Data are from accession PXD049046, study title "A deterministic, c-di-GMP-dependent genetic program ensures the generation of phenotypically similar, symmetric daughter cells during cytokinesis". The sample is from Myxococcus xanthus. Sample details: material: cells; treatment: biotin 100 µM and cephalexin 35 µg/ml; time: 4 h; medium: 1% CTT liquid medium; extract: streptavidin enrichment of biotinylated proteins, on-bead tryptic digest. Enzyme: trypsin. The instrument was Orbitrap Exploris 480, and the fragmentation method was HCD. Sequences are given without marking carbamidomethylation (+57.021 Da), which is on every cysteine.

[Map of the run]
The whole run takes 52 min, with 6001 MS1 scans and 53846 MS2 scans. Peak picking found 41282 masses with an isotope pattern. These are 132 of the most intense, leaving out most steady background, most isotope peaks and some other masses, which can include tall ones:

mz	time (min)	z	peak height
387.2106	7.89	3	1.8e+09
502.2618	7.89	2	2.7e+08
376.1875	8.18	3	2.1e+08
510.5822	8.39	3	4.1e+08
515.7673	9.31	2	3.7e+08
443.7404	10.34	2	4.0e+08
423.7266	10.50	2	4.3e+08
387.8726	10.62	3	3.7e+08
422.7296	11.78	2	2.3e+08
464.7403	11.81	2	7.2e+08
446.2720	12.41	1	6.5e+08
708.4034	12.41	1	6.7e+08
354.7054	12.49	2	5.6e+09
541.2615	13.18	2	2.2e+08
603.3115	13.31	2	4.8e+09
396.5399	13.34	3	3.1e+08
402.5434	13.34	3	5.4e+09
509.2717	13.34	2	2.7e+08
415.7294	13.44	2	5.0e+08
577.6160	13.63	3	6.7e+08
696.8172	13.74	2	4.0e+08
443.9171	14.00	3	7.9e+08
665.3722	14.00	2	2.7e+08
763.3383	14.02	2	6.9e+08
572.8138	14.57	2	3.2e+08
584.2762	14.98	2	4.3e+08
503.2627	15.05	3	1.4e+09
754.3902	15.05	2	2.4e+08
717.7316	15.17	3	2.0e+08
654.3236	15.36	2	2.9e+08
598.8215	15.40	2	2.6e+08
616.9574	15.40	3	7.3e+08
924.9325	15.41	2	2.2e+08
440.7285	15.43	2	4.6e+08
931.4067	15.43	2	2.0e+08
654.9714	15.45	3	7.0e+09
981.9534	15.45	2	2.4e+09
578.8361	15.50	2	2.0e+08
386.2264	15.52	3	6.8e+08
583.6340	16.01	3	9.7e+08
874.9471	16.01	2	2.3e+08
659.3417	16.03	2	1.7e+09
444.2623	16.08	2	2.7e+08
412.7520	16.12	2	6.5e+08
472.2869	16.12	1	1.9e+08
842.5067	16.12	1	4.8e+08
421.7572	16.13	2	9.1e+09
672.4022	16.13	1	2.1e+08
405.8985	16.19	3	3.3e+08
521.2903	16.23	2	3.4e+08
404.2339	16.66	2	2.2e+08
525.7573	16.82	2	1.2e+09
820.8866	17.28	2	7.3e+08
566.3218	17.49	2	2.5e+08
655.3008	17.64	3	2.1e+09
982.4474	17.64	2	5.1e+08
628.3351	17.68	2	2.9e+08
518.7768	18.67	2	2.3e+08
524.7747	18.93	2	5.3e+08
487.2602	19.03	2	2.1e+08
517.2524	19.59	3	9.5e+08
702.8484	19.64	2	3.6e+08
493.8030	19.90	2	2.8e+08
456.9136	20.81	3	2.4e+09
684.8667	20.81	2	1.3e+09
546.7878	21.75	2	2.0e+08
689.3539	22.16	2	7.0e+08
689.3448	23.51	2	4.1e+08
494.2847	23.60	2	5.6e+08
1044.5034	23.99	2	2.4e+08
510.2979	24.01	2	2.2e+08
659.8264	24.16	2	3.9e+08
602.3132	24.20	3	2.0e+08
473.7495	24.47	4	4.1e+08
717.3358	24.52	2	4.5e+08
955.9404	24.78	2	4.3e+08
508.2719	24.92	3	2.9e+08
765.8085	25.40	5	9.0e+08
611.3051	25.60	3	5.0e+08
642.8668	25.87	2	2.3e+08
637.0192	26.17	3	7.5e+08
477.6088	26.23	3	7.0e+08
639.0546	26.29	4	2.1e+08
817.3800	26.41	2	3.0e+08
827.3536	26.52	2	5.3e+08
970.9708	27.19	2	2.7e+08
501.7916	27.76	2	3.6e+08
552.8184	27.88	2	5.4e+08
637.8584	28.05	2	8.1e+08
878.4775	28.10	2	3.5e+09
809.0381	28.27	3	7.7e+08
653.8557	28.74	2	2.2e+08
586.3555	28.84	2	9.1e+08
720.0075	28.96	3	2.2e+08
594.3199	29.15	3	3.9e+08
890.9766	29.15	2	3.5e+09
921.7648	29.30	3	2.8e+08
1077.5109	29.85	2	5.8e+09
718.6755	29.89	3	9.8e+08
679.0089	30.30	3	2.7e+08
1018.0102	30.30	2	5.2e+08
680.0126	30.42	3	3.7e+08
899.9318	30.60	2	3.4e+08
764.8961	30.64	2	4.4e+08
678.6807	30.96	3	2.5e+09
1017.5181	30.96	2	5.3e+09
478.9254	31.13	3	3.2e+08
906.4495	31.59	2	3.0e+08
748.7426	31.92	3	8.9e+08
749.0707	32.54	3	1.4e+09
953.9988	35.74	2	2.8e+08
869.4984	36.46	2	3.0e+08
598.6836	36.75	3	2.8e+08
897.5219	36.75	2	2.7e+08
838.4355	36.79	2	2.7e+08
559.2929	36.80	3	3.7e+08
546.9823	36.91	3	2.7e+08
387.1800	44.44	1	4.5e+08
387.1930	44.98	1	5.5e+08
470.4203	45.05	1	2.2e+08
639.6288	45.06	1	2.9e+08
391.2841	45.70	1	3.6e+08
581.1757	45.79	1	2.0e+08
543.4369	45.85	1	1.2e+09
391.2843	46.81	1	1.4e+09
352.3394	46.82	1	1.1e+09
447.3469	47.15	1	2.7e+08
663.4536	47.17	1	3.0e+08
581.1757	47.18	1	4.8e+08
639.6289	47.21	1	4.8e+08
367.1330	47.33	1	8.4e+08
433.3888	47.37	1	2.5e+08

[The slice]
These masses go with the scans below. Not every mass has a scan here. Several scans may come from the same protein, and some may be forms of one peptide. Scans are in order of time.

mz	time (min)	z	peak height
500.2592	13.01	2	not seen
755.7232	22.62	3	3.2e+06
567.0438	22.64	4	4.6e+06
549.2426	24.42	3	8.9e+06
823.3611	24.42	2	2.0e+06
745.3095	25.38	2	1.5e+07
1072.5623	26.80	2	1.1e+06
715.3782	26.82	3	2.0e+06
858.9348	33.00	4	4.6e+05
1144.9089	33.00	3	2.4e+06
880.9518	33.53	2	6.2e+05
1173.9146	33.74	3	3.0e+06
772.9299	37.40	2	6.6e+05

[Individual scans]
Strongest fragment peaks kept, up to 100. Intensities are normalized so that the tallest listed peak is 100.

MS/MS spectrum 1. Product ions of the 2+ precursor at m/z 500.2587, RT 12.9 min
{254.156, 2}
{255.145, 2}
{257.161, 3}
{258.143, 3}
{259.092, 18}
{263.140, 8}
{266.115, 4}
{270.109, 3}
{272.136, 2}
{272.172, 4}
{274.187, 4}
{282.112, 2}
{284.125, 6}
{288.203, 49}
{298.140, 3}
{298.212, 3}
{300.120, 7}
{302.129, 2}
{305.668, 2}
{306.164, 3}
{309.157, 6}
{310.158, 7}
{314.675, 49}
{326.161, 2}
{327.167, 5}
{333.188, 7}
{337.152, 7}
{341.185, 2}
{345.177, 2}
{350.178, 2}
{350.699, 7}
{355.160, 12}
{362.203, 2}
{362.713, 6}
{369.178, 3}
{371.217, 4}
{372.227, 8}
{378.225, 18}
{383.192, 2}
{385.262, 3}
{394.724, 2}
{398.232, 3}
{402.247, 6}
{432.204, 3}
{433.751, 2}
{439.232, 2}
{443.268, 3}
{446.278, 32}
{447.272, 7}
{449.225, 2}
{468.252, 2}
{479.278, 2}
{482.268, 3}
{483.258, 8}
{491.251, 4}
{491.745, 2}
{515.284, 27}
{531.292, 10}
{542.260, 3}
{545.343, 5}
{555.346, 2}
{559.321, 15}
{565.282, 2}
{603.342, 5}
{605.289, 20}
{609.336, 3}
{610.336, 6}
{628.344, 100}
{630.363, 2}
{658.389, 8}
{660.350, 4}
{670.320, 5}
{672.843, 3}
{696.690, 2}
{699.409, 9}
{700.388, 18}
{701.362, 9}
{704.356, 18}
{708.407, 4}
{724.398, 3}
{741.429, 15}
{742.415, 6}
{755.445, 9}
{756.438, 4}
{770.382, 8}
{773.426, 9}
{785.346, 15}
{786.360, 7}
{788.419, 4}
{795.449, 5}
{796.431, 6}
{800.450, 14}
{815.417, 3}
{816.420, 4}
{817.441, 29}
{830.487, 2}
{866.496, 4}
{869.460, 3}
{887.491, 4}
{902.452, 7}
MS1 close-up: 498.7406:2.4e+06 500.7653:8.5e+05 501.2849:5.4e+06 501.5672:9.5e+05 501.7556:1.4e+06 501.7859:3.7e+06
Proposed peptide: EELPEQVR (high)
Matched peaks:
m/z 257.16: y2-NH3
m/z 259.09: b2
m/z 274.19: y2
m/z 305.67: y5-H2O^2
m/z 306.16: y5-NH3^2
m/z 314.68: y5^2
m/z 337.15: internal PEQ-H2O
m/z 355.16: internal PEQ
m/z 371.22: y6^2
m/z 402.25: y3
m/z 491.25: prec-H2O^2
m/z 491.75: prec-NH3^2
m/z 531.29: y4
m/z 610.34: y5-H2O
m/z 628.34: y5
m/z 724.40: y6-NH3
m/z 741.43: y6

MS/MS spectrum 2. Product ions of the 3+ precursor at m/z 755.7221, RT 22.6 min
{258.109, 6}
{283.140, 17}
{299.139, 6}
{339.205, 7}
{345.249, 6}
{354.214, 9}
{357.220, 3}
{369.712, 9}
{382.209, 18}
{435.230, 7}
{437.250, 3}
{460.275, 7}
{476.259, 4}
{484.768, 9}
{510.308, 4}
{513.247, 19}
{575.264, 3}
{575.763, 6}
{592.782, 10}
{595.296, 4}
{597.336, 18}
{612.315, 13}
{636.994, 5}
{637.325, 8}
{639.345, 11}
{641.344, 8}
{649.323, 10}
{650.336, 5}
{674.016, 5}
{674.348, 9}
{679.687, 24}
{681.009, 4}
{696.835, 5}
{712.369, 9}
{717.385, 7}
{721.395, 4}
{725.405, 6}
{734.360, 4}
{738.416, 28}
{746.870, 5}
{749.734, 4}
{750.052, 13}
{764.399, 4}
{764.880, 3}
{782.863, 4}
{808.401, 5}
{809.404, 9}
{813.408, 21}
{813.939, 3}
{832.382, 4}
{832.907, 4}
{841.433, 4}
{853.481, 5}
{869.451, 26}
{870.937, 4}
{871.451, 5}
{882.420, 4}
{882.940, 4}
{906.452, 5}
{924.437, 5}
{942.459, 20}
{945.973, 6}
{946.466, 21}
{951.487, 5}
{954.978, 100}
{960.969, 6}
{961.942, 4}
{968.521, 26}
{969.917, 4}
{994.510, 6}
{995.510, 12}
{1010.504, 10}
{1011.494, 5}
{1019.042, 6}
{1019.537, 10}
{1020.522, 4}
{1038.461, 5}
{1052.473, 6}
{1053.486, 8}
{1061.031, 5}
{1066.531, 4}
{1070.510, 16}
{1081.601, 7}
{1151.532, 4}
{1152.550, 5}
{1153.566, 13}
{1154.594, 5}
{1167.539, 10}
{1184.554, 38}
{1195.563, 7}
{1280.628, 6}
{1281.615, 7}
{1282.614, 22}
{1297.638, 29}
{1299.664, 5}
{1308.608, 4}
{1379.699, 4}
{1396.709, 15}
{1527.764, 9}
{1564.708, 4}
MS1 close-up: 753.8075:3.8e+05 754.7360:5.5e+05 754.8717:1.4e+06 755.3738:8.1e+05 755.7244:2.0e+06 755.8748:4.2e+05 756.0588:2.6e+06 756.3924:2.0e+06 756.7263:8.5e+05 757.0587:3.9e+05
Proposed peptide: DLKPANVMVLNQETDHDVVK (high)
Matched peaks:
m/z 258.11: internal QE
m/z 283.14: internal PAN
m/z 339.21: b3-H2O
m/z 345.25: y3
m/z 357.22: b3
m/z 369.71: b7^2
m/z 382.21: internal PANV
m/z 435.23: b8^2
m/z 460.28: y4
m/z 476.26: b9-NH3^2
m/z 484.77: b9^2
m/z 513.25: internal PANVM
m/z 592.78: y10^2
m/z 597.34: y5
m/z 612.32: internal PANVMV
m/z 639.35: b6
m/z 649.32: y11^2
m/z 679.69: y18^3
m/z 712.37: y6
m/z 717.39: y19^3
m/z 721.40: b7-NH3
m/z 738.42: b7
m/z 749.73: prec-H2O^3
m/z 750.05: prec-NH3^3
m/z 813.41: y7
m/z 869.45: b8
m/z 870.94: y15^2
m/z 906.45: y16^2
m/z 924.44: y8-H2O
m/z 942.46: y8
m/z 945.97: y17-H2O^2
m/z 946.47: y17-NH3^2
m/z 951.49: b9-NH3
m/z 954.98: y17^2
m/z 960.97: b17^2
m/z 968.52: b9
m/z 1010.50: b18^2
m/z 1019.04: y18^2
m/z 1019.54: y18^2 13C
m/z 1053.49: y9-NH3
m/z 1070.51: y9
m/z 1081.60: b10
m/z 1167.54: y10-NH3
m/z 1184.55: y10
m/z 1280.63: y11-NH3
m/z 1297.64: y11
m/z 1379.70: y12-NH3
m/z 1396.71: y12
m/z 1527.76: y13

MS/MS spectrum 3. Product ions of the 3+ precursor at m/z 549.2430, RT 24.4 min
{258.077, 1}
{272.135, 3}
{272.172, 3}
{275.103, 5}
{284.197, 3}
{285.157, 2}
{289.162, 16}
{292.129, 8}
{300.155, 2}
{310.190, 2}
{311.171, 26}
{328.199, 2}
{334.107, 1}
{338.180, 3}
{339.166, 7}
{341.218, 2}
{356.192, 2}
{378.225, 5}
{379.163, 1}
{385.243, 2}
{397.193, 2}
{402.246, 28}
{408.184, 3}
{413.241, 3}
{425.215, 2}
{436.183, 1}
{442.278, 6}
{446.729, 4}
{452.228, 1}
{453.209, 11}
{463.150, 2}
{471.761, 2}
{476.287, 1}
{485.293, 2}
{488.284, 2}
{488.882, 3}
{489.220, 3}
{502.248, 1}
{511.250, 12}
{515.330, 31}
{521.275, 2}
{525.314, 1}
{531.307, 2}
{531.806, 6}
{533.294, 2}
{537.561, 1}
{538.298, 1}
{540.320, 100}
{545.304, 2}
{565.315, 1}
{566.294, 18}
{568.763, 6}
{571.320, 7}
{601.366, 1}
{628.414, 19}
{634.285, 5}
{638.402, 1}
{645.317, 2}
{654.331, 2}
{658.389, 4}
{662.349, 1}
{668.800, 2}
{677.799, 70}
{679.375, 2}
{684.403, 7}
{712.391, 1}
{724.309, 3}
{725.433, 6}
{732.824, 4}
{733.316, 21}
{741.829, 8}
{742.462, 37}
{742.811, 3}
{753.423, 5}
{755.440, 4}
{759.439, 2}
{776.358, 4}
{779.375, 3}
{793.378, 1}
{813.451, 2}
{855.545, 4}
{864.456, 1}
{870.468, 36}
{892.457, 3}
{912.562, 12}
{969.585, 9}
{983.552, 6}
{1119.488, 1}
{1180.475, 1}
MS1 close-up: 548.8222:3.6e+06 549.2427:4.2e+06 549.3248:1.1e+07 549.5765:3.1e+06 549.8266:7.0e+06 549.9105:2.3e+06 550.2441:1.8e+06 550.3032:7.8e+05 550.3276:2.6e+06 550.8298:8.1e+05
Proposed peptide: YQSMDEVMEAMRR (high)
Matched peaks:
m/z 275.10: b2-NH3
m/z 292.13: b2
m/z 334.11: internal SMD
m/z 379.16: b3
m/z 397.19: y6^2
m/z 446.73: y7^2
m/z 463.15: internal SMDE
m/z 502.25: y8-H2O^2
m/z 511.25: y8^2
m/z 533.29: y4
m/z 568.76: y9^2
m/z 634.29: y10^2
m/z 645.32: y5-NH3
m/z 662.35: y5
m/z 668.80: y11-H2O^2
m/z 677.80: y11^2
m/z 732.82: y12-H2O^2
m/z 733.32: y12-NH3^2
m/z 741.83: y12^2
m/z 776.36: y6-NH3
m/z 793.38: y6
m/z 892.46: y7
m/z 1119.49: y9-NH3
Looks chimeric with: QGGINLLINR (2+), giving y2 289.16, b4 356.19, y3 402.25, y4 515.33, y5 628.41, y6 742.46, y7 855.55, y8 912.56, y9 969.59

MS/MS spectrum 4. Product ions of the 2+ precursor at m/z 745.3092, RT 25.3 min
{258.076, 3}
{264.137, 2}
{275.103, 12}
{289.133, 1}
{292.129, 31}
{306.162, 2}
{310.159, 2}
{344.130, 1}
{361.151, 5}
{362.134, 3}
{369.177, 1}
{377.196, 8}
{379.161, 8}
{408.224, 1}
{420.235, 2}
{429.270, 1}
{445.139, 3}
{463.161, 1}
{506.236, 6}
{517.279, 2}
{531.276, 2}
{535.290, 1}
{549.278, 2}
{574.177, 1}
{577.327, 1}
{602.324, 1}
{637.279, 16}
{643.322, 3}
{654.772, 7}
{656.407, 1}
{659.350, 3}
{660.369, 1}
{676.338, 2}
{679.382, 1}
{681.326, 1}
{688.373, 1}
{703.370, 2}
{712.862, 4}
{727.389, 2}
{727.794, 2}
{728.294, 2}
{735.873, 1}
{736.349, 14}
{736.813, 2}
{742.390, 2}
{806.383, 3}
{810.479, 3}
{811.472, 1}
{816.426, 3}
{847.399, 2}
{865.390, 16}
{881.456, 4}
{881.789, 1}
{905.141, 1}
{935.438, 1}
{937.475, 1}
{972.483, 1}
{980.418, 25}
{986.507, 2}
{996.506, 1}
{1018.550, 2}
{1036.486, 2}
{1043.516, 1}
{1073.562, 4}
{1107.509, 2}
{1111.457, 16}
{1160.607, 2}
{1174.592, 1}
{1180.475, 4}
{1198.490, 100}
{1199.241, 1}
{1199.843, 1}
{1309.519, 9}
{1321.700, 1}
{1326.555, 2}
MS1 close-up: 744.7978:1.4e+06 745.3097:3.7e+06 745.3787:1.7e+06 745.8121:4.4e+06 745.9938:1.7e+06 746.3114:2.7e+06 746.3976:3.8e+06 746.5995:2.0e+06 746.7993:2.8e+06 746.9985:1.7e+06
Compared with scan 3, the neutral mass is about 156.10 Da lighter. The peaks in common include that scan's b2 and b3. Moved by the same mass: that scan's y4 to 377.20 (y3 here), y5 to 506.24 (y4 here), y6 to 637.28 (y5 here), y7 to 736.35 (y6 here).
Proposed peptide: YQSMDEVMEAMR (high)
Matched peaks:
m/z 264.14: a2
m/z 275.10: b2-NH3
m/z 289.13: y2-NH3
m/z 292.13: b2
m/z 306.16: y2
m/z 361.15: b3-H2O
m/z 362.13: b3-NH3
m/z 377.20: y3
m/z 379.16: b3
m/z 506.24: y4
m/z 637.28: y5
m/z 654.77: y11-H2O^2
m/z 736.35: y6
m/z 865.39: y7
m/z 980.42: y8
m/z 1111.46: y9
m/z 1180.48: y10-H2O
m/z 1198.49: y10
m/z 1309.52: y11-NH3
m/z 1326.56: y11

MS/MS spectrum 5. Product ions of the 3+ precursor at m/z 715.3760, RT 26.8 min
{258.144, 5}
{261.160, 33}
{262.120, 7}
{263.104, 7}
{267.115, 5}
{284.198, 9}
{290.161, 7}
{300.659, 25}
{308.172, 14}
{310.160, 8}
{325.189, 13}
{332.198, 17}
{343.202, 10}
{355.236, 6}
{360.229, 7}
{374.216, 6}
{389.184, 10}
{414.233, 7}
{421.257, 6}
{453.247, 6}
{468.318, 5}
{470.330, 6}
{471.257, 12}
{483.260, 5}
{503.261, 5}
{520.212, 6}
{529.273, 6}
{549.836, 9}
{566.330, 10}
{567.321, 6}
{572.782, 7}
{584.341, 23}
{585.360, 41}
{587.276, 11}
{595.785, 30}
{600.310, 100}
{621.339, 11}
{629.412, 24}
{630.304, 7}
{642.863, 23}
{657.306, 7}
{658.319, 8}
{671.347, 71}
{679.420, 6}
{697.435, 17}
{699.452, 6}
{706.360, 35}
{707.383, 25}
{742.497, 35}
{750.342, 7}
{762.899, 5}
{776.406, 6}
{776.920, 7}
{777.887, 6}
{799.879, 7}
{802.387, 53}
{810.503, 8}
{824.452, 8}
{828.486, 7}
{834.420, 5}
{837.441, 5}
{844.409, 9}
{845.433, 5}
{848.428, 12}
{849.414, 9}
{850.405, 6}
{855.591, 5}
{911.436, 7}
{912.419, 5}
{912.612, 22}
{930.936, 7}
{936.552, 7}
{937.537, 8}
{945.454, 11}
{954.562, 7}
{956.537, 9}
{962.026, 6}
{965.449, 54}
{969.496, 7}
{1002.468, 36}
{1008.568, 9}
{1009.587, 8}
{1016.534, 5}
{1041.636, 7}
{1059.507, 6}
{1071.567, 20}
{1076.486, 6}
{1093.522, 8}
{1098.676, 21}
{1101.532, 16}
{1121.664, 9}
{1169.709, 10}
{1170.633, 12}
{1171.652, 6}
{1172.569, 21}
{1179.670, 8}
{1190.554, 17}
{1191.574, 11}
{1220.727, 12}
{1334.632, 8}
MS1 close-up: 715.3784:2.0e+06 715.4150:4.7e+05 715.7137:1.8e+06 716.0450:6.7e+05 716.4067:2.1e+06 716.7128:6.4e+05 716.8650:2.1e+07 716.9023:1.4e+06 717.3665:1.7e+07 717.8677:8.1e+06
Proposed peptide: ITQAGIILGSPQYMAPEQAR (high)
Matched peaks:
m/z 258.14: internal LGS
m/z 284.20: internal GII
m/z 300.66: y5^2
m/z 325.19: b3-H2O
m/z 343.20: b3
m/z 355.24: internal AGII
m/z 374.22: y3
m/z 389.18: internal PQY
m/z 414.23: b4
m/z 453.25: b5-H2O
m/z 471.26: b5
m/z 503.26: y4
m/z 566.33: b6-H2O
m/z 567.32: b6-NH3
m/z 584.34: b6
m/z 587.28: y10-NH3^2
m/z 595.79: y10^2
m/z 600.31: y5
m/z 630.30: y11-H2O^2
m/z 671.35: y6
m/z 679.42: b7-H2O
m/z 697.44: b7
m/z 802.39: y7
m/z 810.50: b8
m/z 837.44: y15^2
m/z 936.55: b10-H2O
m/z 937.54: b10-NH3
m/z 954.56: b10
m/z 965.45: y8
m/z 1076.49: y9-NH3
m/z 1093.52: y9
m/z 1172.57: y10-H2O
m/z 1179.67: b12
m/z 1190.55: y10
m/z 1334.63: y12

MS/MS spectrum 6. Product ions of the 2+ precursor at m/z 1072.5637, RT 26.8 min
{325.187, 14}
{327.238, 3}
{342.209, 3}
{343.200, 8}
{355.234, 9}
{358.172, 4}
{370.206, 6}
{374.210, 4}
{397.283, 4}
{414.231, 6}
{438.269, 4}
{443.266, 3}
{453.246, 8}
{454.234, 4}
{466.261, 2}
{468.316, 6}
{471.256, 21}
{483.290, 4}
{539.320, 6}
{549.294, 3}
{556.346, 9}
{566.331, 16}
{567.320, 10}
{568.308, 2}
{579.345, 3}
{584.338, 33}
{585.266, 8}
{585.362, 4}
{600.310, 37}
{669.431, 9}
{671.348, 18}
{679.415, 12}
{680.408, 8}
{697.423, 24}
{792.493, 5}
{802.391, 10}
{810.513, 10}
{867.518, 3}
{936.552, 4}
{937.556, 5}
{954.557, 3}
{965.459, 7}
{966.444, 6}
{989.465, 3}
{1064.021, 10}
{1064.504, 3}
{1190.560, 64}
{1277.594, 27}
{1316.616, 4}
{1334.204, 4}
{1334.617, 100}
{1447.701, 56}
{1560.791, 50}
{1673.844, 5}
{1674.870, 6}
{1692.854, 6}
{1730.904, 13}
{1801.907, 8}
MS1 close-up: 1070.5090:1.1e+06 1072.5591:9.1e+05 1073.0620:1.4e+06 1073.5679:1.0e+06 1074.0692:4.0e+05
The same neutral mass as scan 5, at another charge and at about the same time. The peaks in common include scan 5's b10, y3, y5, y6, y7, y8, y10 and y12.
Proposed peptide: ITQAGIILGSPQYMAPEQAR (high)
Matched peaks:
m/z 325.19: b3-H2O
m/z 343.20: b3
m/z 355.23: internal AGII
m/z 358.17: internal TQAG
m/z 370.21: internal QAGI
m/z 374.21: y3
m/z 397.28: internal GIIL
m/z 414.23: b4
m/z 453.25: b5-H2O
m/z 454.23: b5-NH3
m/z 471.26: b5
m/z 556.35: a6
m/z 566.33: b6-H2O
m/z 567.32: b6-NH3
m/z 584.34: b6
m/z 600.31: y5
m/z 669.43: a7
m/z 671.35: y6
m/z 679.42: b7-H2O
m/z 680.41: b7-NH3
m/z 697.42: b7
m/z 792.49: b8-H2O
m/z 802.39: y7
m/z 810.51: b8
m/z 867.52: b9
m/z 936.55: b10-H2O
m/z 954.56: b10
m/z 965.46: y8
m/z 1190.56: y10
m/z 1277.59: y11
m/z 1316.62: y12-H2O
m/z 1334.62: y12
m/z 1447.70: y13
m/z 1560.79: y14
m/z 1673.84: y15
m/z 1730.90: y16
m/z 1801.91: y17

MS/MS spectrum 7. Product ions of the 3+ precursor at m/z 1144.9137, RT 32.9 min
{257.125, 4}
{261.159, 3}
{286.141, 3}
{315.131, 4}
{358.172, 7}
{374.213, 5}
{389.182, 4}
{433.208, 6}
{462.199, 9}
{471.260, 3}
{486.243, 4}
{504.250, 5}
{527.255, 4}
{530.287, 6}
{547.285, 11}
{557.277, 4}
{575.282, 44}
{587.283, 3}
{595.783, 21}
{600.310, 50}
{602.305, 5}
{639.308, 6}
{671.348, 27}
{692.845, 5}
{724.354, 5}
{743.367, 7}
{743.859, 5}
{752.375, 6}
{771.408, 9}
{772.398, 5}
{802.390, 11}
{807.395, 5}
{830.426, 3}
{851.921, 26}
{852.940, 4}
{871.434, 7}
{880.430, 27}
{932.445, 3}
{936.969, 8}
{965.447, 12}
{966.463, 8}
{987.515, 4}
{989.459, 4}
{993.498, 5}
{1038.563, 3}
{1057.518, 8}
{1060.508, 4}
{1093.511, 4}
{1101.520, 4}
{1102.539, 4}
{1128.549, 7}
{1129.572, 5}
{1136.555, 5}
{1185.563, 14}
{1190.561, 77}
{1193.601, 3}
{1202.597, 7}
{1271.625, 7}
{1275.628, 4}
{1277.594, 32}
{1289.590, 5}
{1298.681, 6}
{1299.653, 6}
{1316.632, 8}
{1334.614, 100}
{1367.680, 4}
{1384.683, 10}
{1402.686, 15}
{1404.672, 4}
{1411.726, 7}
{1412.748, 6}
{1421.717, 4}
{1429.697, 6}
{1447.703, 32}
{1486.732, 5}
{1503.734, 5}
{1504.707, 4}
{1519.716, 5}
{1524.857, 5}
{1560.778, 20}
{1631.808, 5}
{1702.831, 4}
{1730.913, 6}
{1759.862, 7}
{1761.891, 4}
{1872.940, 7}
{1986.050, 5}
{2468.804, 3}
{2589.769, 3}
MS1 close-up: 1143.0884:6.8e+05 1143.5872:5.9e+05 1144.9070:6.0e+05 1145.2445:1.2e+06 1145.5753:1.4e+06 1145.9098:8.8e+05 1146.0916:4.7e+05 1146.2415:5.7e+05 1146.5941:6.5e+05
Relative to scan 6, the neutral mass is about 1288.61 Da heavier. The peaks in common include that scan's y7, y8, y10, y11, y12, y13, y14 and y16. Shifted by that mass: that scan's b3 to 1631.81 (b16 here), b4 to 1702.83 (b17 here), b5 to 1759.86 (b18 here), b6 to 1872.94 (b19 here).
Proposed peptide: FIGDAAPVSQDTSITQAGIILGSPQYMAPEQAR (high)
Matched peaks:
m/z 257.13: internal QAG
m/z 261.16: b2
m/z 286.14: internal IGD
m/z 315.13: internal GDAA
m/z 358.17: internal TQAG
m/z 374.21: y3
m/z 389.18: internal PQY
m/z 433.21: b4
m/z 486.24: b5-H2O
m/z 504.25: b5
m/z 547.29: a6
m/z 557.28: b6-H2O
m/z 575.28: b6
m/z 595.78: y10^2
m/z 600.31: y5
m/z 639.31: y11^2
m/z 671.35: y6
m/z 724.35: y13^2
m/z 771.41: b8
m/z 802.39: y7
m/z 965.45: y8
m/z 1093.51: y9
m/z 1101.52: b11
m/z 1190.56: y10
m/z 1277.59: y11
m/z 1289.59: b13
m/z 1334.61: y12
m/z 1384.68: b14-H2O
m/z 1402.69: b14
m/z 1447.70: y13
m/z 1503.73: b15
m/z 1560.78: y14
m/z 1631.81: b16
m/z 1702.83: b17
m/z 1730.91: y16
m/z 1759.86: b18
m/z 1872.94: b19

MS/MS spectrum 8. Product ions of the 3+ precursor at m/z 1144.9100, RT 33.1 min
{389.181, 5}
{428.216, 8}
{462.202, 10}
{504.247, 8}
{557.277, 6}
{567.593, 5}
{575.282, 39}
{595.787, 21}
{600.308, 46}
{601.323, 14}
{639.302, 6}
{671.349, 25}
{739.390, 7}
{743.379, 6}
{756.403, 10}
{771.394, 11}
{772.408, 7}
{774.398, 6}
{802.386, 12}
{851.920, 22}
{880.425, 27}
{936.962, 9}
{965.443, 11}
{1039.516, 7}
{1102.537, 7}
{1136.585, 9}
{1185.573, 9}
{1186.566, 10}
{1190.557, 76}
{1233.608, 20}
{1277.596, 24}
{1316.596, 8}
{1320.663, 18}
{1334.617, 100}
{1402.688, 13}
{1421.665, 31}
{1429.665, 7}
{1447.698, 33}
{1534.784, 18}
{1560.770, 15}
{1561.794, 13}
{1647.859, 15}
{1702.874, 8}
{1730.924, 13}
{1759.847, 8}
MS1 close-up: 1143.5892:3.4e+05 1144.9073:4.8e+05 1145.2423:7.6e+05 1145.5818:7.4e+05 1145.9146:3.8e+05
Same precursor as scan 7 and at about the same time. Recurring here: that scan's y8, y10, y10^2, y11, y11^2, y12, y13 and y14.
Proposed peptide: FIGDAAPVSQDTSITQAGIILGSPQYMAPEQAR (fairly high)
Matched peaks:
m/z 389.18: internal PQY
m/z 504.25: b5
m/z 557.28: b6-H2O
m/z 575.28: b6
m/z 595.79: y10^2
m/z 600.31: y5
m/z 639.30: y11^2
m/z 671.35: y6
m/z 771.39: b8
m/z 802.39: y7
m/z 965.44: y8
m/z 1190.56: y10
m/z 1277.60: y11
m/z 1316.60: y12-H2O
m/z 1334.62: y12
m/z 1402.69: b14
m/z 1429.67: y13-H2O
m/z 1447.70: y13
m/z 1560.77: y14
m/z 1759.85: b18

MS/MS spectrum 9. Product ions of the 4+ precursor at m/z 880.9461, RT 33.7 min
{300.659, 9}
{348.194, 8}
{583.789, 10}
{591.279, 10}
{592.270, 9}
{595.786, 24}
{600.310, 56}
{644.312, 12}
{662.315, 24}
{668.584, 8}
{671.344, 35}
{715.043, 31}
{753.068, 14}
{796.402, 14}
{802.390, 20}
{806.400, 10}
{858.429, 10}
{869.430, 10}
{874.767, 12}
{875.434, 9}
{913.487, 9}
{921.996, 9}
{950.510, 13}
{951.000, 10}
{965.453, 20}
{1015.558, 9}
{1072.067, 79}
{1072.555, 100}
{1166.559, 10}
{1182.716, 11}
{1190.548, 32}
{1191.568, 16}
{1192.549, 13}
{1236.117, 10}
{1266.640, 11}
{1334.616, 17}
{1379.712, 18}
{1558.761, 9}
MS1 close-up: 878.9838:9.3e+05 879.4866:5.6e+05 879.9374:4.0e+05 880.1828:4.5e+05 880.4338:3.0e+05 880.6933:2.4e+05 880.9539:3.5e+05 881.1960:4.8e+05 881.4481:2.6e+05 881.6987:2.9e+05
Proposed peptide: SFIGDAAPVSQDTSITQAGIILGSPQYMAPEQAR picked at isotope +1 (fairly high)
Matched peaks:
m/z 300.66: y5^2
m/z 348.19: b3
m/z 591.28: b6
m/z 595.79: y10^2
m/z 600.31: y5
m/z 644.31: b7-H2O
m/z 662.32: b7
m/z 671.34: y6
m/z 802.39: y7
m/z 858.43: b9
m/z 965.45: y8
m/z 1072.56: y20^2
m/z 1190.55: y10
m/z 1334.62: y12

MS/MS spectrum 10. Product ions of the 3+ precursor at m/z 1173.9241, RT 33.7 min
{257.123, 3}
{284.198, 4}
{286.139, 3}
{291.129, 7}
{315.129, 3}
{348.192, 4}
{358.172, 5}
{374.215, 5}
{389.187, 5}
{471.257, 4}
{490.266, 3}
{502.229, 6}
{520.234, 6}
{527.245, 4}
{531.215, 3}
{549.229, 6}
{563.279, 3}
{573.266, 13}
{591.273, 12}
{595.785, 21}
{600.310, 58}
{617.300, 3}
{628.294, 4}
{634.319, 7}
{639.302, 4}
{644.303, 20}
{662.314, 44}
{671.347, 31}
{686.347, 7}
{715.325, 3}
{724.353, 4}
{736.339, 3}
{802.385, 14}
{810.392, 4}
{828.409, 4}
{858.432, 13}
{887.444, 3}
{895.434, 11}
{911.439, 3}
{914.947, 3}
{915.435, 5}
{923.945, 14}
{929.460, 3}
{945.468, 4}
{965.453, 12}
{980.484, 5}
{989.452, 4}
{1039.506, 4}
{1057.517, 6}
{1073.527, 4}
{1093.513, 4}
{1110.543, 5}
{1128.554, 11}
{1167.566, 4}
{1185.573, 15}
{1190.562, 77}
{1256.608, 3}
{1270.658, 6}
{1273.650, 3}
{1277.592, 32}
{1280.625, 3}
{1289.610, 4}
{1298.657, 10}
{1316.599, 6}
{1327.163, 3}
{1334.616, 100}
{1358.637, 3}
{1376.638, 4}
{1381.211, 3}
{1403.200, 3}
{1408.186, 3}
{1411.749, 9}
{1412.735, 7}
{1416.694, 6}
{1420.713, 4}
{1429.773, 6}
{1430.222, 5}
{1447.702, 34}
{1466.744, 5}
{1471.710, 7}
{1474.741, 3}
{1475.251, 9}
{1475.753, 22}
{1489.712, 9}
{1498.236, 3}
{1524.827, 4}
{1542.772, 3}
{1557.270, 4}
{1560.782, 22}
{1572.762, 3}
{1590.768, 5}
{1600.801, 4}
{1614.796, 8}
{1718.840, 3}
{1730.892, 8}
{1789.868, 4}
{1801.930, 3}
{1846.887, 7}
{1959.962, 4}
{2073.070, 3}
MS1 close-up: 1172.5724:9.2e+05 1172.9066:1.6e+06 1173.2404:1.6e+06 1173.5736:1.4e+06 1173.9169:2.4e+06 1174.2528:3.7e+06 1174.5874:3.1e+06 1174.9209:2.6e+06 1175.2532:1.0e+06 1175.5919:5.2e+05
Compared with scan 7, the neutral mass is about 87.03 Da heavier. Shared peaks include that scan's y10^2, y11, y11^2, y12, y13, y13^2, y14 and y16. Shifted by that mass: that scan's b2 to 348.19 (b3 here), b4 to 520.23 (b5 here), b5 to 591.27 (b6 here), b6 to 662.31 (b7 here), b8 to 858.43 (b9 here).
Proposed peptide: SFIGDAAPVSQDTSITQAGIILGSPQYMAPEQAR (high)
Matched peaks:
m/z 257.12: internal QAG
m/z 284.20: internal GII
m/z 286.14: internal IGD
m/z 315.13: internal GDAA
m/z 348.19: b3
m/z 358.17: internal TQAG
m/z 374.22: y3
m/z 502.23: b5-H2O
m/z 520.23: b5
m/z 527.25: internal PVSQD
m/z 563.28: a6
m/z 573.27: b6-H2O
m/z 591.27: b6
m/z 595.79: y10^2
m/z 600.31: y5
m/z 628.29: internal PVSQDT
m/z 634.32: a7
m/z 639.30: y11^2
m/z 644.30: b7-H2O
m/z 662.31: b7
m/z 671.35: y6
m/z 724.35: y13^2
m/z 802.39: y7
m/z 858.43: b9
m/z 945.47: b10
m/z 965.45: y8
m/z 1073.53: b11
m/z 1093.51: y9
m/z 1190.56: y10
m/z 1277.59: y11
m/z 1289.61: b13
m/z 1316.60: y12-H2O
m/z 1334.62: y12
m/z 1358.64: b14-H2O
m/z 1376.64: b14
m/z 1381.21: y26^2
m/z 1420.71: y27-H2O^2
m/z 1447.70: y13
m/z 1471.71: b15-H2O
m/z 1489.71: b15
m/z 1542.77: y14-H2O
m/z 1560.78: y14
m/z 1572.76: b16-H2O
m/z 1590.77: b16
m/z 1718.84: b17
m/z 1730.89: y16
m/z 1789.87: b18
m/z 1801.93: y17
m/z 1846.89: b19
m/z 1959.96: b20
m/z 2073.07: b21

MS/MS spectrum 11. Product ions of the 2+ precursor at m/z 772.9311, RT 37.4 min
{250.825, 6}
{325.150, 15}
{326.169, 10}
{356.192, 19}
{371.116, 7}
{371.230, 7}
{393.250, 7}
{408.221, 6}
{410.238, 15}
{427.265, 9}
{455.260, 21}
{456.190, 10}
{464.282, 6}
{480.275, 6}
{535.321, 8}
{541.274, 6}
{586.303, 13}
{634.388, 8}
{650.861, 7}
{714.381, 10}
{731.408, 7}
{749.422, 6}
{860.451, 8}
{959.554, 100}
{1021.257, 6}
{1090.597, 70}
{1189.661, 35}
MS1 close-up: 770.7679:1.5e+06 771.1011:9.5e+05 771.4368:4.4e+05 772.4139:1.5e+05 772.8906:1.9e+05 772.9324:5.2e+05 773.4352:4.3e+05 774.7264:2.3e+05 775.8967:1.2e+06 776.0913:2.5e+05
Proposed peptide: GGLQVMPLDVAAFVK (high)
Matched peaks:
m/z 326.17: internal PLD
m/z 356.19: b4
m/z 393.25: y3
m/z 427.27: a5
m/z 455.26: b5
m/z 464.28: y4
m/z 480.28: y9^2
m/z 535.32: y5
m/z 586.30: b6
m/z 634.39: y6
m/z 650.86: y12-NH3^2
m/z 731.41: y7-H2O
m/z 749.42: y7
m/z 959.55: y9
m/z 1090.60: y10
m/z 1189.66: y11

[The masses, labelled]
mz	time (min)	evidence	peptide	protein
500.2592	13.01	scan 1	EELPEQVR	Serine/threonine protein kinase (Q1CZ59)
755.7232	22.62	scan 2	DLKPANVMVLNQETDHDVVK	non-specific serine/threonine protein kinase (A0A7Y4MUV7)
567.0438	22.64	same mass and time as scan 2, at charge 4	DLKPANVMVLNQETDHDVVK	non-specific serine/threonine protein kinase (A0A7Y4MUV7)
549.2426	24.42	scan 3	YQSMDEVMEAMRR	non-specific serine/threonine protein kinase (A0A7Y4MUV7)
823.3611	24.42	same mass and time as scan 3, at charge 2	YQSMDEVMEAMRR	non-specific serine/threonine protein kinase (A0A7Y4MUV7)
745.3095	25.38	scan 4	YQSMDEVMEAMR	non-specific serine/threonine protein kinase (A0A7Y4MUV7)
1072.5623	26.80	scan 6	ITQAGIILGSPQYMAPEQAR	non-specific serine/threonine protein kinase (A0A7Y4MUV7)
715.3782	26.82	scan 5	ITQAGIILGSPQYMAPEQAR	non-specific serine/threonine protein kinase (A0A7Y4MUV7)
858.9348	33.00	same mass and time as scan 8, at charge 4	FIGDAAPVSQDTSITQAGIILGSPQYMAPEQAR	non-specific serine/threonine protein kinase (A0A7Y4MUV7)
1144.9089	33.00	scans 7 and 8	FIGDAAPVSQDTSITQAGIILGSPQYMAPEQAR	non-specific serine/threonine protein kinase (A0A7Y4MUV7)
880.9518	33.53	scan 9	SFIGDAAPVSQDTSITQAGIILGSPQYMAPEQAR picked at isotope +1	non-specific serine/threonine protein kinase (A0A7Y4MUV7)
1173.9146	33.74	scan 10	SFIGDAAPVSQDTSITQAGIILGSPQYMAPEQAR	non-specific serine/threonine protein kinase (A0A7Y4MUV7)
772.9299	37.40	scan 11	GGLQVMPLDVAAFVK	nicotinate phosphoribosyltransferase (A0AAE6KUI9)

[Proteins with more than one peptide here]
- Scans 2, 3, 4, 5, 6, 7, 8, 9 and 10: 6 peptides of non-specific serine/threonine protein kinase (HNV28_35600, A0A7Y4MUV7). These scans cover residues 154-173, 182-215 and 290-302 of its 400 residues.